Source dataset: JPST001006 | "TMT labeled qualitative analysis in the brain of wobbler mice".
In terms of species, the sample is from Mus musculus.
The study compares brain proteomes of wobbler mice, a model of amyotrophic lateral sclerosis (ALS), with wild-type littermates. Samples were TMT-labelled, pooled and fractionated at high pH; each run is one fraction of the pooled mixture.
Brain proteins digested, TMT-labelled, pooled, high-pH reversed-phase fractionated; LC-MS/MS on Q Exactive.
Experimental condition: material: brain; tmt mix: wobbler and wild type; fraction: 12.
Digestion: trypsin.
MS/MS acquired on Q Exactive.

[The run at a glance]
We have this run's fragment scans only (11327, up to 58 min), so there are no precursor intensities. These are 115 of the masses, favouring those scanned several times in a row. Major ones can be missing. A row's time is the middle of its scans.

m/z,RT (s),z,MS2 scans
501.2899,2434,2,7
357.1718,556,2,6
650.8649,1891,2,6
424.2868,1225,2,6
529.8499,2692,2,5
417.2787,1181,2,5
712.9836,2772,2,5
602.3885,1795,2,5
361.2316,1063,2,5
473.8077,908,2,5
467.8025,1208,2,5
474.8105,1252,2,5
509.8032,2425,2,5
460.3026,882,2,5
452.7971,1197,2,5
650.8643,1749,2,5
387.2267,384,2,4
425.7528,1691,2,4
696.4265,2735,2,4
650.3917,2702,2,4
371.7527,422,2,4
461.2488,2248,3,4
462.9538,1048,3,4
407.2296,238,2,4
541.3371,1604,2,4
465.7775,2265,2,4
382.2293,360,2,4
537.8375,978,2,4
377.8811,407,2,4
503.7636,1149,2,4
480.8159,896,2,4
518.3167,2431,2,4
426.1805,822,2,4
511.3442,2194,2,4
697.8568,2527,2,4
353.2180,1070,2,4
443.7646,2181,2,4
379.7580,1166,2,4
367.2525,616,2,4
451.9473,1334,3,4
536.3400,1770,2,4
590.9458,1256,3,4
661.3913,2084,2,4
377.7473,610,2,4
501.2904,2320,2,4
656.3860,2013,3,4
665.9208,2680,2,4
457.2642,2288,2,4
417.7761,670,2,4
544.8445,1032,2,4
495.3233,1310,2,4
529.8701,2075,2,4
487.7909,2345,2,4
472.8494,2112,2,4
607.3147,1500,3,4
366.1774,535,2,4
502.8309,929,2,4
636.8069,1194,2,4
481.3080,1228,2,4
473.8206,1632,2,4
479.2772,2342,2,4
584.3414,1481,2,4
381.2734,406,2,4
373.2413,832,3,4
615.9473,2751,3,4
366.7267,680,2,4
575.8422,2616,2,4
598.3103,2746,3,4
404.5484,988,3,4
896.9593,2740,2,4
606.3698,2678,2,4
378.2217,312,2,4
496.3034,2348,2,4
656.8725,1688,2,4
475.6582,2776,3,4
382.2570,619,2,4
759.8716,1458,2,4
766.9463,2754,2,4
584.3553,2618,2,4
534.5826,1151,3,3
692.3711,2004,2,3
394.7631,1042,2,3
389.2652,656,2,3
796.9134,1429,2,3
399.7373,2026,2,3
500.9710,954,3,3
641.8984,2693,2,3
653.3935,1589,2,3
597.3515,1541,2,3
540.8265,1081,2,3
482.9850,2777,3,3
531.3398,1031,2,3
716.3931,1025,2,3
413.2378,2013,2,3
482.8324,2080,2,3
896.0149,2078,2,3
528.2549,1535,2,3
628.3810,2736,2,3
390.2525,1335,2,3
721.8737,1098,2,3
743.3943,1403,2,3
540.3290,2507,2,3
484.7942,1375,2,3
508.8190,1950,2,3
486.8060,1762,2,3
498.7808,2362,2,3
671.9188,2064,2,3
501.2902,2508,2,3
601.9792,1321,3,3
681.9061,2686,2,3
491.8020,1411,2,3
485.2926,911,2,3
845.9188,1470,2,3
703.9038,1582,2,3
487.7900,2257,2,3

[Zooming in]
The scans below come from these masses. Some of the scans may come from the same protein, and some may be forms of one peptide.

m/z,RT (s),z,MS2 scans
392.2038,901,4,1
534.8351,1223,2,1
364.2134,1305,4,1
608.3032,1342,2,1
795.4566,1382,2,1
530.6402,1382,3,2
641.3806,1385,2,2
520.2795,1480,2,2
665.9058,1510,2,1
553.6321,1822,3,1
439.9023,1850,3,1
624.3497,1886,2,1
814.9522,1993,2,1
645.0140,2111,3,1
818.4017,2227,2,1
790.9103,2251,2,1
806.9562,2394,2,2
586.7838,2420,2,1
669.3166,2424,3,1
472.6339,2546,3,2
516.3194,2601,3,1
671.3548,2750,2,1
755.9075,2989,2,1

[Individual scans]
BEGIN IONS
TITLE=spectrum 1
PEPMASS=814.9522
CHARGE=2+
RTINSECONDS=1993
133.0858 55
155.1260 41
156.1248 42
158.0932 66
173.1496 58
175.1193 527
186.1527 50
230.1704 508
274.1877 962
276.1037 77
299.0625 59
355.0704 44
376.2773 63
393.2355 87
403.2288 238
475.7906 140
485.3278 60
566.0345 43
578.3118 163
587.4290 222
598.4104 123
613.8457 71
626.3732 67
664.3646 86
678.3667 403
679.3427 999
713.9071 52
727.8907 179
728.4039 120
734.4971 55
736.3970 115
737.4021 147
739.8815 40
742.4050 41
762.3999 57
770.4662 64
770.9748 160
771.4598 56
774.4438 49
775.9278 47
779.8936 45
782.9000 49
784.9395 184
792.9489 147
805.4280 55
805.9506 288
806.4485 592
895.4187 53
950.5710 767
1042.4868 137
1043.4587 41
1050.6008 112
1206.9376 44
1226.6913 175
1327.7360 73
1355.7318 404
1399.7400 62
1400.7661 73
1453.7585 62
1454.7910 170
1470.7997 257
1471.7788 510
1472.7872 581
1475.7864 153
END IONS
Fragment assignments:
- y1 +R, 175.1193
- y2 +V, 274.1877
- y3 +E, 403.2288
- y5 +FE, 679.3427
- y7 +TD, 895.4187
- y8 +F, 1042.4868
- b1 +(tmt)-K(tmt), 587.4290
- b2 +F, 734.4971
- b4 +TD, 950.5710
- b4^2+, 475.7906
- b6 +FE, 1226.6913
- b6^2+, 613.8457
- b7 +E, 1355.7318
- b7^2+, 678.3667
- b8 +V, 1454.7910
- y1-17, 158.0932
- a7, 1327.7360
- p-18^2+, 805.9506
- p-17^2+, 806.4485
- intact tag, 230.1704
Assignment: (tmt)-K(tmt)FTDFEEVR
Probability correct: 99%
Competing matches: none found

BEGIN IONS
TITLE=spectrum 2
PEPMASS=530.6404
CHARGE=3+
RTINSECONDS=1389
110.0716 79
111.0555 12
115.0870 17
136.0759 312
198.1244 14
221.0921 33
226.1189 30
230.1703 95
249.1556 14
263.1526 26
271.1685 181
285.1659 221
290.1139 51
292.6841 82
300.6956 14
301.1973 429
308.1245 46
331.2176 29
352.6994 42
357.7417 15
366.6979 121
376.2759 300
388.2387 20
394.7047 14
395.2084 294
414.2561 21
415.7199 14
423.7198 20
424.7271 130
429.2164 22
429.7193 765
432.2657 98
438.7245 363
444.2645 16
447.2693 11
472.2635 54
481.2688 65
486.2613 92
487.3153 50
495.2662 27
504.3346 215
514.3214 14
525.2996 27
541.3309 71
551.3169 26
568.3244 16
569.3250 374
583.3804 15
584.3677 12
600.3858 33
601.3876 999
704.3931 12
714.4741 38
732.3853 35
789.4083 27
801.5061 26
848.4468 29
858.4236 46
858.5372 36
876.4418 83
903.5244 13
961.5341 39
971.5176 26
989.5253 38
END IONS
Fragment assignments:
- y1 +K(tmt), 376.2759
- y2 +Q, 504.3346
- y3 +P, 601.3876
- y3^2+, 301.1973
- y4 +L, 714.4741
- y4^2+, 357.7417
- y5 +S, 801.5061
- b1 +(tmt)-T, 331.2176
- b2 +T, 432.2657
- b3 +H, 569.3250
- b3^2+, 285.1659
- b4 +Y, 732.3853
- b4^2+, 366.6979
- b5 +G, 789.4083
- b5^2+, 395.2084
- b6 +S, 876.4418
- b6^2+, 438.7245
- b7 +L, 989.5253
- b7^2+, 495.2662
- y3-18, 583.3804
- y3-17^2+, 292.6841
- b2-18, 414.2561
- b3-18, 551.3169
- b6-18, 858.4236
- b6-18^2+, 429.7193
- b7-18, 971.5176
- b7-18^2+, 486.2613
- a3, 541.3309
- a4, 704.3931
- a6, 848.4468
- a7, 961.5341
- PQ-28 internal, 198.1244
- YG internal, 221.0921
- PQ internal, 226.1189
- YGS-18 internal, 290.1139
- YGS internal, 308.1245
- H immonium, 110.0716
- Y immonium, 136.0759
- intact tag, 230.1703
Assignment: (tmt)-TTHYGSLPQK(tmt)
Probability correct: 99%
Competing matches: none found

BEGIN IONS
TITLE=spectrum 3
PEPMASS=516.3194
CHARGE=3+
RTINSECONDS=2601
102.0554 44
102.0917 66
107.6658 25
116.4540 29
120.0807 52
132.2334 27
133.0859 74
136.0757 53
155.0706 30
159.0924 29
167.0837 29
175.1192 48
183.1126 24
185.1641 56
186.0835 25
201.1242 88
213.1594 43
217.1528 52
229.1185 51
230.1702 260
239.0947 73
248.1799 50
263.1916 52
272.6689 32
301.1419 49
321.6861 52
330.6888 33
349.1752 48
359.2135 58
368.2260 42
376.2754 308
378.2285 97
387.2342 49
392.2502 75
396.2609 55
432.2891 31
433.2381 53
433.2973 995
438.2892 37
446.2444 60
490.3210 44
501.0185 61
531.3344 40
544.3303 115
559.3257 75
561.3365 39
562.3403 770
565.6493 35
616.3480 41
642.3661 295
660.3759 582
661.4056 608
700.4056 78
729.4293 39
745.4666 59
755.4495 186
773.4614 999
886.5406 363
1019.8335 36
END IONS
Fragment assignments:
- y1 +K(tmt), 376.2754
- y2 +G, 433.2973
- y2^2+, 217.1528
- y3 +E, 562.3403
- y4 +V, 661.4056
- b1 +(tmt)-E, 359.2135
- b2 +S, 446.2444
- b3 +L, 559.3257
- b4 +T, 660.3759
- b5 +L, 773.4614
- b6 +I, 886.5406
- y3-18, 544.3303
- y3-18^2+, 272.6689
- b4-18, 642.3661
- b5-18, 755.4495
- a3, 531.3344
- a5, 745.4666
- SL-18 internal, 183.1126
- IV-28 internal, 185.1641
- SL internal, 201.1242
- IV internal, 213.1594
- VE internal, 229.1185
- E immonium, 102.0554
- intact tag, 230.1702
Assignment: (tmt)-ESLTLIVEGK(tmt)
Probability correct: 99%
Competing matches: none found

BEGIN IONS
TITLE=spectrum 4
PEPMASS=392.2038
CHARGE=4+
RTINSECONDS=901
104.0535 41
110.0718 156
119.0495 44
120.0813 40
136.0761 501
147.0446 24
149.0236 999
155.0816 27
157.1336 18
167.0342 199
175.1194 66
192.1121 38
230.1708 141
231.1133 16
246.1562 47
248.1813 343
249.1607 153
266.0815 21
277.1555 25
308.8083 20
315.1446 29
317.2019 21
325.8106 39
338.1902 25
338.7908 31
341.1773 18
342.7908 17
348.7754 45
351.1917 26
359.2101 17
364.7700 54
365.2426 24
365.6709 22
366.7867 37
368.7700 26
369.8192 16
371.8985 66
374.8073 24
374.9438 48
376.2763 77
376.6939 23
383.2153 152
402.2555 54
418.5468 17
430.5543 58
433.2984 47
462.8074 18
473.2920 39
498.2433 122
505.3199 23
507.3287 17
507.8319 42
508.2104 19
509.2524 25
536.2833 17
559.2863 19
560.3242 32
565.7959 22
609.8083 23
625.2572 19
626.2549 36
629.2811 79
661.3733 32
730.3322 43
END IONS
Fragment assignments:
- y1 +R, 175.1194
- y2 +A, 246.1562
- y3 +H, 383.2153
- y3^2+, 192.1121
- y4 +D, 498.2433
- y5 +M, 629.2811
- y5^2+, 315.1446
- y6 +T, 730.3322
- y6^2+, 365.6709
- a1, 365.2426
- M immonium, 104.0535
- H immonium, 110.0718
- Y immonium, 136.0761
- intact tag, 230.1708
Assignment: (tmt)-YLATASTMDHAR
Probability correct: 99%
Competing matches: none found

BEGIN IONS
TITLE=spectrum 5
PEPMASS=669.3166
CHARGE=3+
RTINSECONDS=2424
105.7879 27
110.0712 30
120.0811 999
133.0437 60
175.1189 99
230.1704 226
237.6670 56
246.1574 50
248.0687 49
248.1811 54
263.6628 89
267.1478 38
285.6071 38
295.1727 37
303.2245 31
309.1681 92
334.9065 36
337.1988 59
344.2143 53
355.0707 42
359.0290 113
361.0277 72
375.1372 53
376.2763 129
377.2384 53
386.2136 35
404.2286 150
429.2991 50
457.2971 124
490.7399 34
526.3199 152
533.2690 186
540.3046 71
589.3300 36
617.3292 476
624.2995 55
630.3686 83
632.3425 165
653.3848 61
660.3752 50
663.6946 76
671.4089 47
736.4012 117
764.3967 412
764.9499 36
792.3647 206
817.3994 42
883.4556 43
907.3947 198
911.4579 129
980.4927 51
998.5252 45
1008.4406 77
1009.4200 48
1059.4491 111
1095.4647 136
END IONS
Fragment assignments:
- y1 +R, 175.1189
- y2 +A, 246.1574
- y4 +GT, 404.2286
- y5 +E, 533.2690
- y6 +V, 632.3425
- y7 +C(cam), 792.3647
- y8 +N(deam), 907.3947
- y9 +T, 1008.4406
- y10 +S, 1095.4647
- b1 +(tmt)-N, 344.2143
- b2 +I, 457.2971
- b3 +C(cam), 617.3292
- b4 +F, 764.3967
- b5 +F, 911.4579
- y4-18, 386.2136
- b6-18, 980.4927
- a2, 429.2991
- a3, 589.3300
- a4, 736.4012
- F immonium, 120.0811
- C(cam) immonium, 133.0437
- intact tag, 230.1704
Assignment: (tmt)-NIC(cam)FFSTN(deam)C(cam)VEGTAR
Probability correct: 99%
Competing matches: none found

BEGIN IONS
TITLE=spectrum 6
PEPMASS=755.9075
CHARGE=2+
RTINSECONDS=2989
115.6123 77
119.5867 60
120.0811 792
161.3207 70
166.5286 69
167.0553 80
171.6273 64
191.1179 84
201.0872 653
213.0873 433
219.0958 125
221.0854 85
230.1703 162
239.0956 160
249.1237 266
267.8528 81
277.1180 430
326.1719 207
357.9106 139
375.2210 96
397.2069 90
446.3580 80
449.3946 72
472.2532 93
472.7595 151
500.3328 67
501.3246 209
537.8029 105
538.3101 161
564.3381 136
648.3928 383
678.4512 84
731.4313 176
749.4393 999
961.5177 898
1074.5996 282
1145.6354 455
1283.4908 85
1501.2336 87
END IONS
Fragment assignments:
- y2 +EA, 219.0958
- b3 +(tmt)-TGL, 501.3246
- b4 +F, 648.3928
- b5 +T, 749.4393
- b7 +PD, 961.5177
- b8 +L, 1074.5996
- b9 +A, 1145.6354
- y2-18, 201.0872
- b5-18, 731.4313
- PD internal, 213.0873
- FT internal, 249.1237
- FE internal, 277.1180
- PDL internal, 326.1719
- PDLA internal, 397.2069
- F immonium, 120.0811
- intact tag, 230.1703
Assignment: (tmt)-TGLFTPDLAFEA
Probability correct: 99%
Competing matches: none found

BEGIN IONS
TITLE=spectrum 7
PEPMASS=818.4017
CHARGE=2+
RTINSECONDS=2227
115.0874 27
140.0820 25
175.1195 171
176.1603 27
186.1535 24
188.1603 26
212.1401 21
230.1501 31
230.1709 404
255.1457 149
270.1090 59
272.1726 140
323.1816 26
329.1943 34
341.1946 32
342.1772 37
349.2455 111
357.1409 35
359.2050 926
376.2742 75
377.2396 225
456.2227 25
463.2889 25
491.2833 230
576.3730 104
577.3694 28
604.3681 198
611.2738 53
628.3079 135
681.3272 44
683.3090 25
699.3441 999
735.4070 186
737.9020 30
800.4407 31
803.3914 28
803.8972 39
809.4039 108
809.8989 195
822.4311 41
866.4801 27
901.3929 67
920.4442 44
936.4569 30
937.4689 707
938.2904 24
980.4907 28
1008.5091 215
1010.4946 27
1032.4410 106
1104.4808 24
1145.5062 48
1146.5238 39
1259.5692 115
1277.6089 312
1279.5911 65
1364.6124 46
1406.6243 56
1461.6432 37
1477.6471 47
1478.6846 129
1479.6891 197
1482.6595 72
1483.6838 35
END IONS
Fragment assignments:
- y1 +R, 175.1195
- y2 +P, 272.1726
- y3 +S, 359.2050
- y6 +PGD, 628.3079
- y7 +A, 699.3441
- y10 +MSD, 1032.4410
- y12 +NL, 1259.5692
- b1 +(tmt)-F, 377.2396
- b2 +N, 491.2833
- b3 +L, 604.3681
- b4 +M, 735.4070
- b6 +SD, 937.4689
- b7 +A, 1008.5091
- b10 +PGD, 1277.6089
- y2-17, 255.1457
- y3-18, 341.1946
- y3-17, 342.1772
- y4-18, 456.2227
- y6-17, 611.2738
- y7-18, 681.3272
- b6-17, 920.4442
- a1, 349.2455
- a2, 463.2889
- a3, 576.3730
- p-18^2+, 809.4039
- p-17^2+, 809.8989
- PGD internal, 270.1090
- PGDS internal, 357.1409
- intact tag, 230.1709
Assignment: (tmt)-FNLMSDAPGDSPR
Probability correct: 99%
Competing matches: none found

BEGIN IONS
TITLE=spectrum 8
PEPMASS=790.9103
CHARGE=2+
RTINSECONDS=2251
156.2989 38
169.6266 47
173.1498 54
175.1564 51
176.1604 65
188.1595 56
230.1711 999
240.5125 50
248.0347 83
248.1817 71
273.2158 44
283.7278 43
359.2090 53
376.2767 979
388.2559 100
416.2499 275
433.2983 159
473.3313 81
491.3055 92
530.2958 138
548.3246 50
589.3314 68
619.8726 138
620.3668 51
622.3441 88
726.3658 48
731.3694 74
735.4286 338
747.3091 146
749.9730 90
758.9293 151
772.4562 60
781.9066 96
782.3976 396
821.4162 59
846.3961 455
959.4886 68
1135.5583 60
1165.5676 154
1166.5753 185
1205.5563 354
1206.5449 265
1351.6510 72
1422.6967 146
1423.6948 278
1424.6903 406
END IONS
Fragment assignments:
- y1 +K(tmt), 376.2767
- y2 +D, 491.3055
- y3 +M, 622.3441
- y4 +L, 735.4286
- y8, 1165.5676
- b1 +(tmt)-W, 416.2499
- b2 +N, 530.2958
- b4 +SN, 731.3694
- b5 +D, 846.3961
- b6 +L, 959.4886
- b8 +MD, 1205.5563
- y4-18^2+, 359.2090
- a1, 388.2559
- a3, 589.3314
- p-18^2+, 781.9066
- p-17^2+, 782.3976
- intact tag, 230.1711
- y8 iso1, 1166.5753
Assignment: (tmt)-WNSNDLMDK(tmt)
Probability correct: 99%
Competing matches: none found

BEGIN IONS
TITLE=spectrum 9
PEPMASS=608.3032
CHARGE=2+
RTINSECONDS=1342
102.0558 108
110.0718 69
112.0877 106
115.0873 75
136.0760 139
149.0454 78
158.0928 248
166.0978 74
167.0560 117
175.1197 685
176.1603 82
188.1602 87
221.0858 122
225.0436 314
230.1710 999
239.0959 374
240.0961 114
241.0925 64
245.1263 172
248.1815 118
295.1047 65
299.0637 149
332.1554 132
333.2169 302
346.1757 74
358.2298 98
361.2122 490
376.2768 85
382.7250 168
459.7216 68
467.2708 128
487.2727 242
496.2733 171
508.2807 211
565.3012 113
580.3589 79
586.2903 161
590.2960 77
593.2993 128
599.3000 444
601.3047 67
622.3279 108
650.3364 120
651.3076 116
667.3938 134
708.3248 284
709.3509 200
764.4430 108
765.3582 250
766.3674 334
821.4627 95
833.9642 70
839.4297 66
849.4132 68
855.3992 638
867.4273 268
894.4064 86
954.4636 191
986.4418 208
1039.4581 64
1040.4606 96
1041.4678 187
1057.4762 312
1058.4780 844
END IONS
Fragment assignments:
- y1 +R, 175.1197
- y7, 651.3076
- y8 +G, 708.3248
- y9 +F, 855.3992
- b1 +(tmt)-M, 361.2122
- b2 +F, 508.2807
- b3 +G, 565.3012
- b4 +G, 622.3279
- b5 +S, 709.3509
- b6 +G, 766.3674
- b7 +T, 867.4273
- b8 +S, 954.4636
- y1-17, 158.0928
- y2-17, 245.1263
- y3-17, 332.1554
- b7-18, 849.4132
- a1, 333.2169
- a7, 839.4297
- p-18^2+, 599.3000
- R-17 immonium, 112.0877
- intact tag, 230.1710
Assignment: (tmt)-MFGGSGTSSR
Probability correct: 99%
Competing matches: none found

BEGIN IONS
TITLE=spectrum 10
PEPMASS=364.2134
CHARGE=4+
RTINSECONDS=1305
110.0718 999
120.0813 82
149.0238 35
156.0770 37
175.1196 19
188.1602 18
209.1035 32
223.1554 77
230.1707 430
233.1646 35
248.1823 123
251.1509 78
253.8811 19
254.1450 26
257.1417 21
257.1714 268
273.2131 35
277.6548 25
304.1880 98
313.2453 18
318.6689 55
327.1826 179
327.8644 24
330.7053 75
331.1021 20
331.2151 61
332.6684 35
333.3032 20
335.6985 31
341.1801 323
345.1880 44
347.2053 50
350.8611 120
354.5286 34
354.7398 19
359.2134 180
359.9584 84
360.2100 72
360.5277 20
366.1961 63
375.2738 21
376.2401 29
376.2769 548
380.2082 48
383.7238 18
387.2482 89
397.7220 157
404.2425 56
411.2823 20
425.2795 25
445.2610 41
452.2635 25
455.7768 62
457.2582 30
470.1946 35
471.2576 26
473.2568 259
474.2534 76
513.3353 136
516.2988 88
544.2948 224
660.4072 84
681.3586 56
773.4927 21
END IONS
Fragment assignments:
- y1 +K(tmt), 376.2769
- y2 +H, 513.3353
- y2^2+, 257.1714
- y3 +F, 660.4072
- y3^2+, 330.7053
- y4 +L, 773.4927
- y4^2+, 387.2482
- y5^2+ +H, 455.7768
- y5^3+, 304.1880
- y6^3+ +A, 327.8644
- b1 +(tmt)-E, 359.2134
- b2 +N, 473.2568
- b3 +A, 544.2948
- b4 +H, 681.3586
- b4^2+, 341.1801
- b5^2+ +L, 397.7220
- b6^2+ +F, 471.2576
- b4-17^2+, 332.6684
- a1, 331.2151
- a2, 445.2610
- a3, 516.2988
- p-17^4+, 359.9584
- AH internal, 209.1035
- HL-28 internal, 223.1554
- HL internal, 251.1509
- H immonium, 110.0718
- F immonium, 120.0813
- intact tag, 230.1707
- p-17^4+ iso1, 360.2100
Assignment: (tmt)-ENAHLFHK(tmt)
Probability correct: 99%
Competing matches: none found

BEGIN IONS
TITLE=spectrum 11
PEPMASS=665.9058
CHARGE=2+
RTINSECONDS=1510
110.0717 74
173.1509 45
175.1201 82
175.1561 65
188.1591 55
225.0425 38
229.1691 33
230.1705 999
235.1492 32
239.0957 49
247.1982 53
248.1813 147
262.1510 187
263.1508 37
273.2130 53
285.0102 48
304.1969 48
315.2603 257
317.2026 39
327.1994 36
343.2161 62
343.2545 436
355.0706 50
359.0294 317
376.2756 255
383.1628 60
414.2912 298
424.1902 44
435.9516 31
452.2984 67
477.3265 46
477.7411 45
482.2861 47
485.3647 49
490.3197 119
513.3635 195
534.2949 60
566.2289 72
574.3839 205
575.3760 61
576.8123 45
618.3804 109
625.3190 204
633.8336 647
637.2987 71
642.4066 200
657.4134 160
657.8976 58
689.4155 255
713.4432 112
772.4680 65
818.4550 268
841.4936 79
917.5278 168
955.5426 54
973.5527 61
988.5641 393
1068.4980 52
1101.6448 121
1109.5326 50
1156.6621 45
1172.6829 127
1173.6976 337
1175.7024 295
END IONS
Fragment assignments:
- y1 +K(tmt), 376.2756
- y2 +N, 490.3197
- y3 +Q, 618.3804
- y4 +A, 689.4155
- y5 +E, 818.4550
- y6 +V, 917.5278
- y7 +A, 988.5641
- b1 +(tmt)-I, 343.2545
- b2 +A, 414.2912
- b3 +V, 513.3635
- b4 +E, 642.4066
- b5 +A, 713.4432
- b6 +Q, 841.4936
- b7 +N, 955.5426
- a1, 315.2603
- a3, 485.3647
- intact tag, 230.1705
Assignment: (tmt)-IAVEAQNK(tmt)
Probability correct: 99%
Competing matches: none found

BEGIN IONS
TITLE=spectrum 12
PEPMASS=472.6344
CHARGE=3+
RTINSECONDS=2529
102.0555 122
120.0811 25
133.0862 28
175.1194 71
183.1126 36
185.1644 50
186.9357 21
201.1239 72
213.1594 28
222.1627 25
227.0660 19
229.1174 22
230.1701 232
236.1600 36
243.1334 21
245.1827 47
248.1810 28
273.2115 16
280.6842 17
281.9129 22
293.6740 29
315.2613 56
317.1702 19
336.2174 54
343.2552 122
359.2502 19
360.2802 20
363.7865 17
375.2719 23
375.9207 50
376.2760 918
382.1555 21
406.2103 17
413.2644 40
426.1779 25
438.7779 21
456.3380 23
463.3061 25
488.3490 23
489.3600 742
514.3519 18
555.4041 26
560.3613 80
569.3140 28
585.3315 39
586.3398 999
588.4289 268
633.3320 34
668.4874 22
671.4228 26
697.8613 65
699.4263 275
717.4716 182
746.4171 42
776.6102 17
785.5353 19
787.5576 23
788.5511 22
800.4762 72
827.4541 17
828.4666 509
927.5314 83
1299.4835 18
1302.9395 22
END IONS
Fragment assignments:
- y1 +K(tmt), 376.2760
- y2 +L, 489.3600
- y2^2+, 245.1827
- y3 +V, 588.4289
- y4 +E, 717.4716
- b1 +(tmt)-I, 343.2552
- b3 +QD, 586.3398
- b4 +I, 699.4263
- b5 +E, 828.4666
- b6 +V, 927.5314
- y1-17, 359.2502
- b3-17, 569.3140
- a1, 315.2613
- a5, 800.4762
- VL-28 internal, 185.1644
- DI-28 internal, 201.1239
- VL internal, 213.1594
- DI internal, 229.1174
- IE internal, 243.1334
- E immonium, 102.0555
- intact tag, 230.1701
Assignment: (tmt)-IQDIEVLK(tmt)
Probability correct: 99%
Competing matches: none found

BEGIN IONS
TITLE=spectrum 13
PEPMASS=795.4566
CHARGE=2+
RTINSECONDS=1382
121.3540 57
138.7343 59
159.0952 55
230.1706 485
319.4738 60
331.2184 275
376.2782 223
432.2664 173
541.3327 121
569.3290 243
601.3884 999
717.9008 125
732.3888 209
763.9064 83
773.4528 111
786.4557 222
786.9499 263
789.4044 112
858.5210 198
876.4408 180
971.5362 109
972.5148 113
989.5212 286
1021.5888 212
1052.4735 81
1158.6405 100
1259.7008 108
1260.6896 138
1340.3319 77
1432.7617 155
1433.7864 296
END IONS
Same neutral mass as scan 2, at another charge and at about the same time. Shared peaks include scan 2's b2, b3, b4, b5, b6, b7, y1 and y3.
Fragment assignments:
- y1 +K(tmt), 376.2782
- y3 +PQ, 601.3884
- y6 +GSL, 858.5210
- y7 +Y, 1021.5888
- y8 +H, 1158.6405
- y9 +T, 1259.7008
- b1 +(tmt)-T, 331.2184
- b2 +T, 432.2664
- b3 +H, 569.3290
- b4 +Y, 732.3888
- b5 +G, 789.4044
- b6 +S, 876.4408
- b7 +L, 989.5212
- a3, 541.3327
- p-18^2+, 786.4557
- p-17^2+, 786.9499
- intact tag, 230.1706
Assignment: (tmt)-TTHYGSLPQK(tmt)
Probability correct: 99%
Competing matches: none found

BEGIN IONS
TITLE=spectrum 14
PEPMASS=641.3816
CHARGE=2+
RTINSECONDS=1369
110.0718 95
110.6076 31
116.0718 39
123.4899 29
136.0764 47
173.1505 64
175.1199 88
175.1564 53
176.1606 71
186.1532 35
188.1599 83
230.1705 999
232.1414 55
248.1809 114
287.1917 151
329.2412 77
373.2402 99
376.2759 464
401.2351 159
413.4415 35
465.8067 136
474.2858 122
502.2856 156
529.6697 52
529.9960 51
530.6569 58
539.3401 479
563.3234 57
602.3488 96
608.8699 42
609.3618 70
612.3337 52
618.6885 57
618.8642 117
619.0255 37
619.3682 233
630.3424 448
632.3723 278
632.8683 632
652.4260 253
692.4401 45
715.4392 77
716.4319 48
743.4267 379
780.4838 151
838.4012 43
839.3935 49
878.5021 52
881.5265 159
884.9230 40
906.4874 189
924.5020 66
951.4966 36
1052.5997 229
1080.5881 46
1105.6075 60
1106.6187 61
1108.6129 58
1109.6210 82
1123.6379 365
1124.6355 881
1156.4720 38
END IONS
Fragment assignments:
- y1 +K(tmt), 376.2759
- y2 +Y, 539.3401
- y3 +I, 652.4260
- y4 +Q, 780.4838
- y5 +T, 881.5265
- b1 +(tmt)-G, 287.1917
- b2 +N, 401.2351
- b3 +T, 502.2856
- b4 +Q, 630.3424
- b5 +I, 743.4267
- b6 +Y, 906.4874
- b4-18, 612.3337
- a2, 373.2402
- a3, 474.2858
- a4, 602.3488
- p-18^2+, 632.3723
- p-17^2+, 632.8683
- Y immonium, 136.0764
- intact tag, 230.1705
Assignment: (tmt)-GNTQIYK(tmt)
Probability correct: 99%
Competing matches: none found

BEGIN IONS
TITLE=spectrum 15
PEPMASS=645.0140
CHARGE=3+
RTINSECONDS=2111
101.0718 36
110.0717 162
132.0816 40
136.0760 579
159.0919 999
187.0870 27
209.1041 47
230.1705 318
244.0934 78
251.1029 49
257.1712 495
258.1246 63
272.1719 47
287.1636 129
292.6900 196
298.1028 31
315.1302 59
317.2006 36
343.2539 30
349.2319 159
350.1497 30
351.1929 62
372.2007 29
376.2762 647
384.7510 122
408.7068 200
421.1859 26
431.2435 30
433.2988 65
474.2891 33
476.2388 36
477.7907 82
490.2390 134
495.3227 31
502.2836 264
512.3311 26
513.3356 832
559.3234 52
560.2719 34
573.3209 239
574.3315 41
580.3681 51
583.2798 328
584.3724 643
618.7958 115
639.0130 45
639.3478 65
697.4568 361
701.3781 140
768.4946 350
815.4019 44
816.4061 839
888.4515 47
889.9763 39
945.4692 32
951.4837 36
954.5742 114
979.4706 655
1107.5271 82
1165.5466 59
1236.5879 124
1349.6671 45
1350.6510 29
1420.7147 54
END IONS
Fragment assignments:
- y1 +K(tmt), 376.2762
- y2 +H, 513.3356
- y2^2+, 257.1712
- y3 +A, 584.3724
- y3^2+, 292.6900
- y4 +L, 697.4568
- y4^2+, 349.2319
- y5 +A, 768.4946
- y5^2+, 384.7510
- y6 +W, 954.5742
- y6^2+, 477.7907
- y7^2+ +Y, 559.3234
- b1 +(tmt)-S, 317.2006
- b3 +GG, 431.2435
- b4 +A, 502.2836
- b5 +A, 573.3209
- b6 +Q, 701.3781
- b7 +D, 816.4061
- b8 +Y, 979.4706
- b9 +W, 1165.5466
- b10 +A, 1236.5879
- b11 +L, 1349.6671
- b12 +A, 1420.7147
- y2-18, 495.3227
- a4, 474.2891
- p-18^3+, 639.0130
- p-17^3+, 639.3478
- AH internal, 209.1041
- QD internal, 244.0934
- WA internal, 258.1246
- AQD internal, 315.1302
- YW internal, 350.1497
- YWA internal, 421.1859
- Q immonium, 101.0718
- H immonium, 110.0717
- Y immonium, 136.0760
- W immonium, 159.0919
- intact tag, 230.1705
Assignment: (tmt)-SGGAAQDYWALAHK(tmt)
Probability correct: 99%
Competing matches: none found

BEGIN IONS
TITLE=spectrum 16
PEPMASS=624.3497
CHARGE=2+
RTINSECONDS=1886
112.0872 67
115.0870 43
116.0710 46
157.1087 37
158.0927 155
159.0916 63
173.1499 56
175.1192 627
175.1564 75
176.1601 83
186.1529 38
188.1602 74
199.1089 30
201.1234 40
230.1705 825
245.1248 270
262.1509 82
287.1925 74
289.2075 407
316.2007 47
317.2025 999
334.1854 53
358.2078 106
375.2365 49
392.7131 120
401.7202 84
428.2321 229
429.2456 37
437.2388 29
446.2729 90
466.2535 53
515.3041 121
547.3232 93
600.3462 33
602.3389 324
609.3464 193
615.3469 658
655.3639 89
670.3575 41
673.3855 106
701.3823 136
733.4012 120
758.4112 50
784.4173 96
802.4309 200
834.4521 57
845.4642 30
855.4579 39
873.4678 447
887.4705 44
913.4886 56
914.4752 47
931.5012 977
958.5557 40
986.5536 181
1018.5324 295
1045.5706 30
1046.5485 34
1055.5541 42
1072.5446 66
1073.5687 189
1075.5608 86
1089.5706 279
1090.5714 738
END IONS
Fragment assignments:
- y1 +R, 175.1192
- y2 +S, 262.1509
- y3 +L, 375.2365
- y4 +A, 446.2729
- y5 +T, 547.3232
- y6 +W, 733.4012
- y7 +T, 834.4521
- y8 +P, 931.5012
- y8^2+, 466.2535
- b1 +(tmt)-S, 317.2025
- b3 +PT, 515.3041
- b4 +W, 701.3823
- b5 +T, 802.4309
- b6 +A, 873.4678
- b7 +L, 986.5536
- y1-18, 157.1087
- y1-17, 158.0927
- y2-17, 245.1248
- y3-17, 358.2078
- y4-17, 429.2456
- y8-18, 913.4886
- y8-17, 914.4752
- b5-18, 784.4173
- b6-18, 855.4579
- a1, 289.2075
- a4, 673.3855
- a7, 958.5557
- p-18^2+, 615.3469
- PT internal, 199.1089
- LS internal, 201.1234
- PTWTAL internal, 670.3575
- R-17 immonium, 112.0872
- W immonium, 159.0916
- intact tag, 230.1705
Assignment: (tmt)-SPTWTALSR
Probability correct: 99%
Competing matches: none found

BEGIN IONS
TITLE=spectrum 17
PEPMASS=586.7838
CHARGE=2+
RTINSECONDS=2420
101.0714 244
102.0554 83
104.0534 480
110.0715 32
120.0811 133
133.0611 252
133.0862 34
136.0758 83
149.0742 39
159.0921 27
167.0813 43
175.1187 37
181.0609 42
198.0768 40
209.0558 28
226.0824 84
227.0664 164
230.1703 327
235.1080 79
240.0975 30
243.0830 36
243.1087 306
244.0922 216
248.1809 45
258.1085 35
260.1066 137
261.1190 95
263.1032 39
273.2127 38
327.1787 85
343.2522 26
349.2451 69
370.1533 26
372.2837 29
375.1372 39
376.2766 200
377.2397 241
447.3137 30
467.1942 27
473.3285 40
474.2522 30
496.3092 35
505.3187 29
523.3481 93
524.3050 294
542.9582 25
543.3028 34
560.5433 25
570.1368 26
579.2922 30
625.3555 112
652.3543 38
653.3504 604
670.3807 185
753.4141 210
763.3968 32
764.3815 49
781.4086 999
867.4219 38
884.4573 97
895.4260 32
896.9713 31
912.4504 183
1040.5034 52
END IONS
Fragment assignments:
- y1 +N, 133.0611
- y2 +Q, 261.1190
- b1 +(tmt)-F, 377.2397
- b2 +F, 524.3050
- b3 +E, 653.3504
- b4 +Q, 781.4086
- b5 +M, 912.4504
- b6 +Q, 1040.5034
- y2-18, 243.1087
- y2-17, 244.0922
- y3-17, 375.1372
- b4-18, 763.3968
- b4-17, 764.3815
- b5-17, 895.4260
- a1, 349.2451
- a2, 496.3092
- a3, 625.3555
- a4, 753.4141
- a5, 884.4573
- EQ-18 internal, 240.0975
- EQ internal, 258.1085
- QM internal, 260.1066
- Q immonium, 101.0714
- E immonium, 102.0554
- M immonium, 104.0534
- F immonium, 120.0811
- intact tag, 230.1703
Assignment: (tmt)-FFEQMQN
Probability correct: 99%
Competing matches: none found

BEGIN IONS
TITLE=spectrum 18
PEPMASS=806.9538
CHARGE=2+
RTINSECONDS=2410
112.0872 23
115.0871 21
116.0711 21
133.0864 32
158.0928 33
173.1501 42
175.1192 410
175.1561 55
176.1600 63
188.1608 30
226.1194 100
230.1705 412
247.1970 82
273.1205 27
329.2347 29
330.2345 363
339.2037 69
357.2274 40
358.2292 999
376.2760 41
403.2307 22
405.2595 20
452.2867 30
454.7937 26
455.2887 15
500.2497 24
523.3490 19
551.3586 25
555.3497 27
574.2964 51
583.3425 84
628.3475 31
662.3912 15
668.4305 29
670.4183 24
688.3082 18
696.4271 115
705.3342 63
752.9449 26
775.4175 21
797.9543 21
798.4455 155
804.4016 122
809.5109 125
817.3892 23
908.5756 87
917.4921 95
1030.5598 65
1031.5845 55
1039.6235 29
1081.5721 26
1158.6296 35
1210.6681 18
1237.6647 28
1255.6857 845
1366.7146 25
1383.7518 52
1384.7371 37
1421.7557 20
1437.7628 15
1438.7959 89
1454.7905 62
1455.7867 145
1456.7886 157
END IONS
Fragment assignments:
- y1 +R, 175.1192
- y3 +LD, 403.2307
- y5 +GN, 574.2964
- y6 +M, 705.3342
- y7 +V, 804.4016
- y8 +I, 917.4921
- y10 +QL, 1158.6296
- y11 +P, 1255.6857
- y11^2+, 628.3475
- b1 +(tmt)-Q, 358.2292
- b2 +P, 455.2887
- b3 +Q, 583.3425
- b4 +L, 696.4271
- b5 +I, 809.5109
- b6 +V, 908.5756
- b7 +M, 1039.6235
- b11, 1438.7959
- y1-17, 158.0928
- y2-17, 273.1205
- y4-17, 500.2497
- y6-17, 688.3082
- y11-18, 1237.6647
- b11-17, 1421.7557
- a1, 330.2345
- a3, 555.3497
- a4, 668.4305
- p-18^2+, 797.9543
- p-17^2+, 798.4455
- PQ internal, 226.1194
- PQL internal, 339.2037
- PQLI internal, 452.2867
- PQLIV internal, 551.3586
- R-17 immonium, 112.0872
- intact tag, 230.1705
Assignment: (tmt)-QPQLIVMGNLDR
Probability correct: 99%
Competing matches: none found

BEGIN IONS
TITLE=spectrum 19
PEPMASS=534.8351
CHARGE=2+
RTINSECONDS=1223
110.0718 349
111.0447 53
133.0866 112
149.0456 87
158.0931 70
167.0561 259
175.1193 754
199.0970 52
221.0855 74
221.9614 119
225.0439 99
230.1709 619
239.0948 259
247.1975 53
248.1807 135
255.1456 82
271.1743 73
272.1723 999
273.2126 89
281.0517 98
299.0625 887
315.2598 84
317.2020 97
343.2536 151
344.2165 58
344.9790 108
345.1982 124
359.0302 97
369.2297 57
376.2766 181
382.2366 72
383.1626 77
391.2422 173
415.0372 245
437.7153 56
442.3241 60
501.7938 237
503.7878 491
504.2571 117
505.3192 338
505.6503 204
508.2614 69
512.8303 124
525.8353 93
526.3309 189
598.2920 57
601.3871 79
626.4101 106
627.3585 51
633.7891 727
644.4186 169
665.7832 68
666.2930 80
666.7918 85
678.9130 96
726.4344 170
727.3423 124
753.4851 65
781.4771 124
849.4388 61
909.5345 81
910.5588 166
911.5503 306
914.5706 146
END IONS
Fragment assignments:
- y1 +R, 175.1193
- y5, 627.3585
- b1 +(tmt)-I, 343.2536
- b2 +V, 442.3241
- b4 +TT, 644.4186
- b5 +H, 781.4771
- b5^2+, 391.2422
- y1-17, 158.0931
- y2-17, 271.1743
- y4-17^2+, 255.1456
- b4-18, 626.4101
- b5-18^2+, 382.2366
- a1, 315.2598
- a5, 753.4851
- p-18^2+, 525.8353
- p-17^2+, 526.3309
- H immonium, 110.0718
- intact tag, 230.1709
Assignment: (tmt)-IVTTHIR
Probability correct: 95%
Competing matches: none found

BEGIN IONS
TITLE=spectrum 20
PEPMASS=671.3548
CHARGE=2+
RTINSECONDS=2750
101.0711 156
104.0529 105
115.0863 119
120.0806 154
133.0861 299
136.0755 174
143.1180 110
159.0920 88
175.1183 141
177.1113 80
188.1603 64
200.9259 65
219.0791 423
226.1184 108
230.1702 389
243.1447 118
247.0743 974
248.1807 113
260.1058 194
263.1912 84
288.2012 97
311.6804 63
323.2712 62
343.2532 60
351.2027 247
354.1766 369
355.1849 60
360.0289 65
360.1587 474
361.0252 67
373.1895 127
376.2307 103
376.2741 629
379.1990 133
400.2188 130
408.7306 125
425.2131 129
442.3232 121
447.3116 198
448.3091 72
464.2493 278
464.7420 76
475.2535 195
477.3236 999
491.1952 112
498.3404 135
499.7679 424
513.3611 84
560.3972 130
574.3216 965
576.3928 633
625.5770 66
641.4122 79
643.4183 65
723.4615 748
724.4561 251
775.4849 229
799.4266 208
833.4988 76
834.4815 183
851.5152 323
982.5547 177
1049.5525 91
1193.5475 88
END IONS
Fragment assignments:
- y1 +K(tmt), 376.2741
- y2 +T, 477.3236
- y3 +V, 576.3928
- y4 +F, 723.4615
- y5 +Q, 851.5152
- y6 +M, 982.5547
- b2 +DM, 247.0743
- b3 +L, 360.1587
- b4 +M, 491.1952
- y5-18, 833.4988
- y5-17, 834.4815
- a2, 219.0791
- MQ internal, 260.1058
- LMQ internal, 373.1895
- Q immonium, 101.0711
- M immonium, 104.0529
- F immonium, 120.0806
- intact tag, 230.1702
Assignment: DMLMQFVTK(tmt)
Probability correct: 99%
Competing matches: none found

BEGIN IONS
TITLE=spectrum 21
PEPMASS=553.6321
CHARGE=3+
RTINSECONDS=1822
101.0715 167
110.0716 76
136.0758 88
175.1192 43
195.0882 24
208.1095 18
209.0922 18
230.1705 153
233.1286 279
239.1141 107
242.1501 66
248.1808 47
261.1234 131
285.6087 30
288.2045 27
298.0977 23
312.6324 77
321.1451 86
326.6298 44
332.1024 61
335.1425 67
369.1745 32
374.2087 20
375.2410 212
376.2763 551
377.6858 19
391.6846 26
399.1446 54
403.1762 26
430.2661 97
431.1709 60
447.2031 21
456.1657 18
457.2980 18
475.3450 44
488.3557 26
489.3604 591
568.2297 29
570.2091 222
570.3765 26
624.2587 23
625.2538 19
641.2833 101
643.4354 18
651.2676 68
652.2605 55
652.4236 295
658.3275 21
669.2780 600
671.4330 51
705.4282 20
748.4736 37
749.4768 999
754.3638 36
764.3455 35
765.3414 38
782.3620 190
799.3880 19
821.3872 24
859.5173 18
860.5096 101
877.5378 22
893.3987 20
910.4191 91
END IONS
Fragment assignments:
- y1 +K(tmt), 376.2763
- y2 +L, 489.3604
- y3 +Y, 652.4236
- y4 +P, 749.4768
- y4^2+, 375.2410
- y5 +Q, 877.5378
- b2 +TH, 239.1141
- b3 +C(cam), 399.1446
- b4 +G, 456.1657
- b5 +N, 570.2091
- b5^2+, 285.6087
- b6 +V, 669.2780
- b6^2+, 335.1425
- b7 +L, 782.3620
- b7^2+, 391.6846
- b8 +Q, 910.4191
- y5-17, 860.5096
- b6-18, 651.2676
- b6-17^2+, 326.6298
- b7-18, 764.3455
- b7-17, 765.3414
- b8-17, 893.3987
- b8-17^2+, 447.2031
- a6, 641.2833
- a7, 754.3638
- PY-28 internal, 233.1286
- LQ internal, 242.1501
- PY internal, 261.1234
- HC(cam) internal, 298.0977
- C(cam)GN internal, 332.1024
- PYL internal, 374.2087
- C(cam)GNV internal, 431.1709
- Q immonium, 101.0715
- H immonium, 110.0716
- Y immonium, 136.0758
- intact tag, 230.1705
Assignment: THC(cam)GNVLQPYLK(tmt)
Probability correct: 99%
Competing matches: none found

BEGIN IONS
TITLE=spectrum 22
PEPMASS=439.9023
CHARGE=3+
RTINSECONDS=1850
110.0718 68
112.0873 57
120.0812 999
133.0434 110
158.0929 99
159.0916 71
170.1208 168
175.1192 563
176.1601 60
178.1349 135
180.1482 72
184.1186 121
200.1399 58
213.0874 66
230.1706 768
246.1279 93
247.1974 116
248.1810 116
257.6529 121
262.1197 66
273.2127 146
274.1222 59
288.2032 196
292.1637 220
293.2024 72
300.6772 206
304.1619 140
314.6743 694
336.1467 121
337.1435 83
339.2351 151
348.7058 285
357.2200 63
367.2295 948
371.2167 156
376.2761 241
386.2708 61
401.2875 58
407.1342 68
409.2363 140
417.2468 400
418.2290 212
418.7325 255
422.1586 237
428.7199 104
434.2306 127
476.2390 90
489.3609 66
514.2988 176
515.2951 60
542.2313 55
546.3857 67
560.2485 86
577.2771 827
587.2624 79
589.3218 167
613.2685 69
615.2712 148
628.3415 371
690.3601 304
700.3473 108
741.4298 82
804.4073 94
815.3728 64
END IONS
Fragment assignments:
- y1 +R, 175.1192
- y2 +E, 304.1619
- y3 +L, 417.2468
- y4 +C(cam), 577.2771
- y5 +I, 690.3601
- y6 +N, 804.4073
- y7^2+ +F, 476.2390
- b1 +(tmt)-H, 367.2295
- b1^2+, 184.1186
- b2 +F, 514.2988
- b2^2+, 257.6529
- b3 +N, 628.3415
- b3^2+, 314.6743
- b4 +I, 741.4298
- b4^2+, 371.2167
- y1-17, 158.0929
- y4-17, 560.2485
- a1, 339.2351
- p-17^3+, 434.2306
- IC(cam)-28 internal, 246.1279
- FN internal, 262.1197
- IC(cam) internal, 274.1222
- H immonium, 110.0718
- R-17 immonium, 112.0873
- F immonium, 120.0812
- C(cam) immonium, 133.0434
- intact tag, 230.1706
Assignment: (tmt)-HFNIC(cam)LER
Probability correct: 99%
Competing matches: none found

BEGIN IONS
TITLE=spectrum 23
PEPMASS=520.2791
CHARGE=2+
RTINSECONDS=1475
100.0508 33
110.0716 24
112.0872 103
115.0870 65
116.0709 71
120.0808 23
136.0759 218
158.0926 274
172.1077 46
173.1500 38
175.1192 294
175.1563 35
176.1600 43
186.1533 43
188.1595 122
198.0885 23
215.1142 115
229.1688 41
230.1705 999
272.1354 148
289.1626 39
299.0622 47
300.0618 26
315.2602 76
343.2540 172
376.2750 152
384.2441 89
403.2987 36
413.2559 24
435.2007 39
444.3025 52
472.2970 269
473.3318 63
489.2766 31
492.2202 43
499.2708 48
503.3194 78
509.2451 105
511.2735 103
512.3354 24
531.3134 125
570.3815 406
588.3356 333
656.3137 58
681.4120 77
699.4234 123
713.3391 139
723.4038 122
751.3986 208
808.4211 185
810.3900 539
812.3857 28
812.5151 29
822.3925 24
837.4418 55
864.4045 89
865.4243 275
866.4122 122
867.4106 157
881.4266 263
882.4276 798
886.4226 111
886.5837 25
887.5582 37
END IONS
Fragment assignments:
- y1 +R, 175.1192
- y3 +GG, 289.1626
- y5 +GY, 509.2451
- y6 +F, 656.3137
- y7 +G, 713.3391
- b2 +(tmt)-PG, 384.2441
- b3 +F, 531.3134
- b4 +G, 588.3356
- b5 +Y, 751.3986
- b6 +G, 808.4211
- y1-17, 158.0926
- y2-17, 215.1142
- y3-17, 272.1354
- y4-17, 435.2007
- y5-17, 492.2202
- a3, 503.3194
- a5, 723.4038
- p-18^2+, 511.2735
- R-17 immonium, 112.0872
- F immonium, 120.0808
- Y immonium, 136.0759
- intact tag, 230.1705
Assignment: (tmt)-PGFGYGGR
Probability correct: 99%
Competing matches: none found

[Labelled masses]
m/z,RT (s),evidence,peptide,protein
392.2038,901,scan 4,(tmt)-YLATASTMDHAR,Mbp (or a close relative)
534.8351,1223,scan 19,(tmt)-IVTTHIR,Dnm1
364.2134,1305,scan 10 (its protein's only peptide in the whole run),(tmt)-ENAHLFHK(tmt),Slco1c1 (rests on one peptide)
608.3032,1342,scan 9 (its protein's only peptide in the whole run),(tmt)-MFGGSGTSSR,Vim (rests on one peptide)
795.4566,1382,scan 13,(tmt)-TTHYGSLPQK(tmt),Mbp (or a close relative)
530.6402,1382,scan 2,(tmt)-TTHYGSLPQK(tmt),Mbp (or a close relative)
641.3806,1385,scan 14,(tmt)-GNTQIYK(tmt),Lgi1
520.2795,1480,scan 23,(tmt)-PGFGYGGR,Mbp (or a close relative)
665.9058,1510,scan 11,(tmt)-IAVEAQNK(tmt),Tpr
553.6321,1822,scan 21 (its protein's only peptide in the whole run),THC(cam)GNVLQPYLK(tmt),Phyhip (rests on one peptide)
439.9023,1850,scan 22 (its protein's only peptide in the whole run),(tmt)-HFNIC(cam)LER,Doc2a (rests on one peptide)
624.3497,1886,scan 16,(tmt)-SPTWTALSR,Atp1a2
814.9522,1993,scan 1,(tmt)-K(tmt)FTDFEEVR,Dnm1
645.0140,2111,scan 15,(tmt)-SGGAAQDYWALAHK(tmt),Iqsec1
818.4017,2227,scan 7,(tmt)-FNLMSDAPGDSPR,Pcdh1
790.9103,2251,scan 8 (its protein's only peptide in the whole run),(tmt)-WNSNDLMDK(tmt),Pitpnm2 (rests on one peptide)
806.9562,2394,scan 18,(tmt)-QPQLIVMGNLDR,Pcdh1
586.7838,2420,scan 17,(tmt)-FFEQMQN,App
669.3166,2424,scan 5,(tmt)-NIC(cam)FFSTN(deam)C(cam)VEGTAR,Atp1a2
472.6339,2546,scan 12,(tmt)-IQDIEVLK(tmt),Lgi1
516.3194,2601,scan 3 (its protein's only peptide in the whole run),(tmt)-ESLTLIVEGK(tmt),Alcam (rests on one peptide)
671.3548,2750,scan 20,DMLMQFVTK(tmt),Dnm1
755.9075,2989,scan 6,(tmt)-TGLFTPDLAFEA,a variant or close relative of Dnm1

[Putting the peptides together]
- Scans 1, 6, 19 and 20: 4 peptides of Dynamin-1 (Dnm1, P39053) or of its close relatives.
- Scans 2, 4, 13 and 23: 3 peptides of Isoform 4 of Myelin basic protein (Mbp, P04370-4). These scans cover residues 13-24, 89-98 and 147-154 of its 195 residues. Each could also come from a close relative.
- Scans 5 and 16: 2 peptides of Sodium/potassium-transporting ATPase subunit alpha-2 (Atp1a2, Q6PIE5). These scans cover residues 239-253 and 413-421 of its 1020 residues.
- Scans 7 and 18: 2 peptides of Protocadherin 1 (Pcdh1, Q8CFX3). These scans cover residues 207-218 and 917-929 of its 1038 residues.
- Scans 12 and 14: 2 peptides of Leucine-rich glioma-inactivated protein 1 (Lgi1, Q9JIA1). These scans cover residues 321-328 and 543-549 of its 557 residues.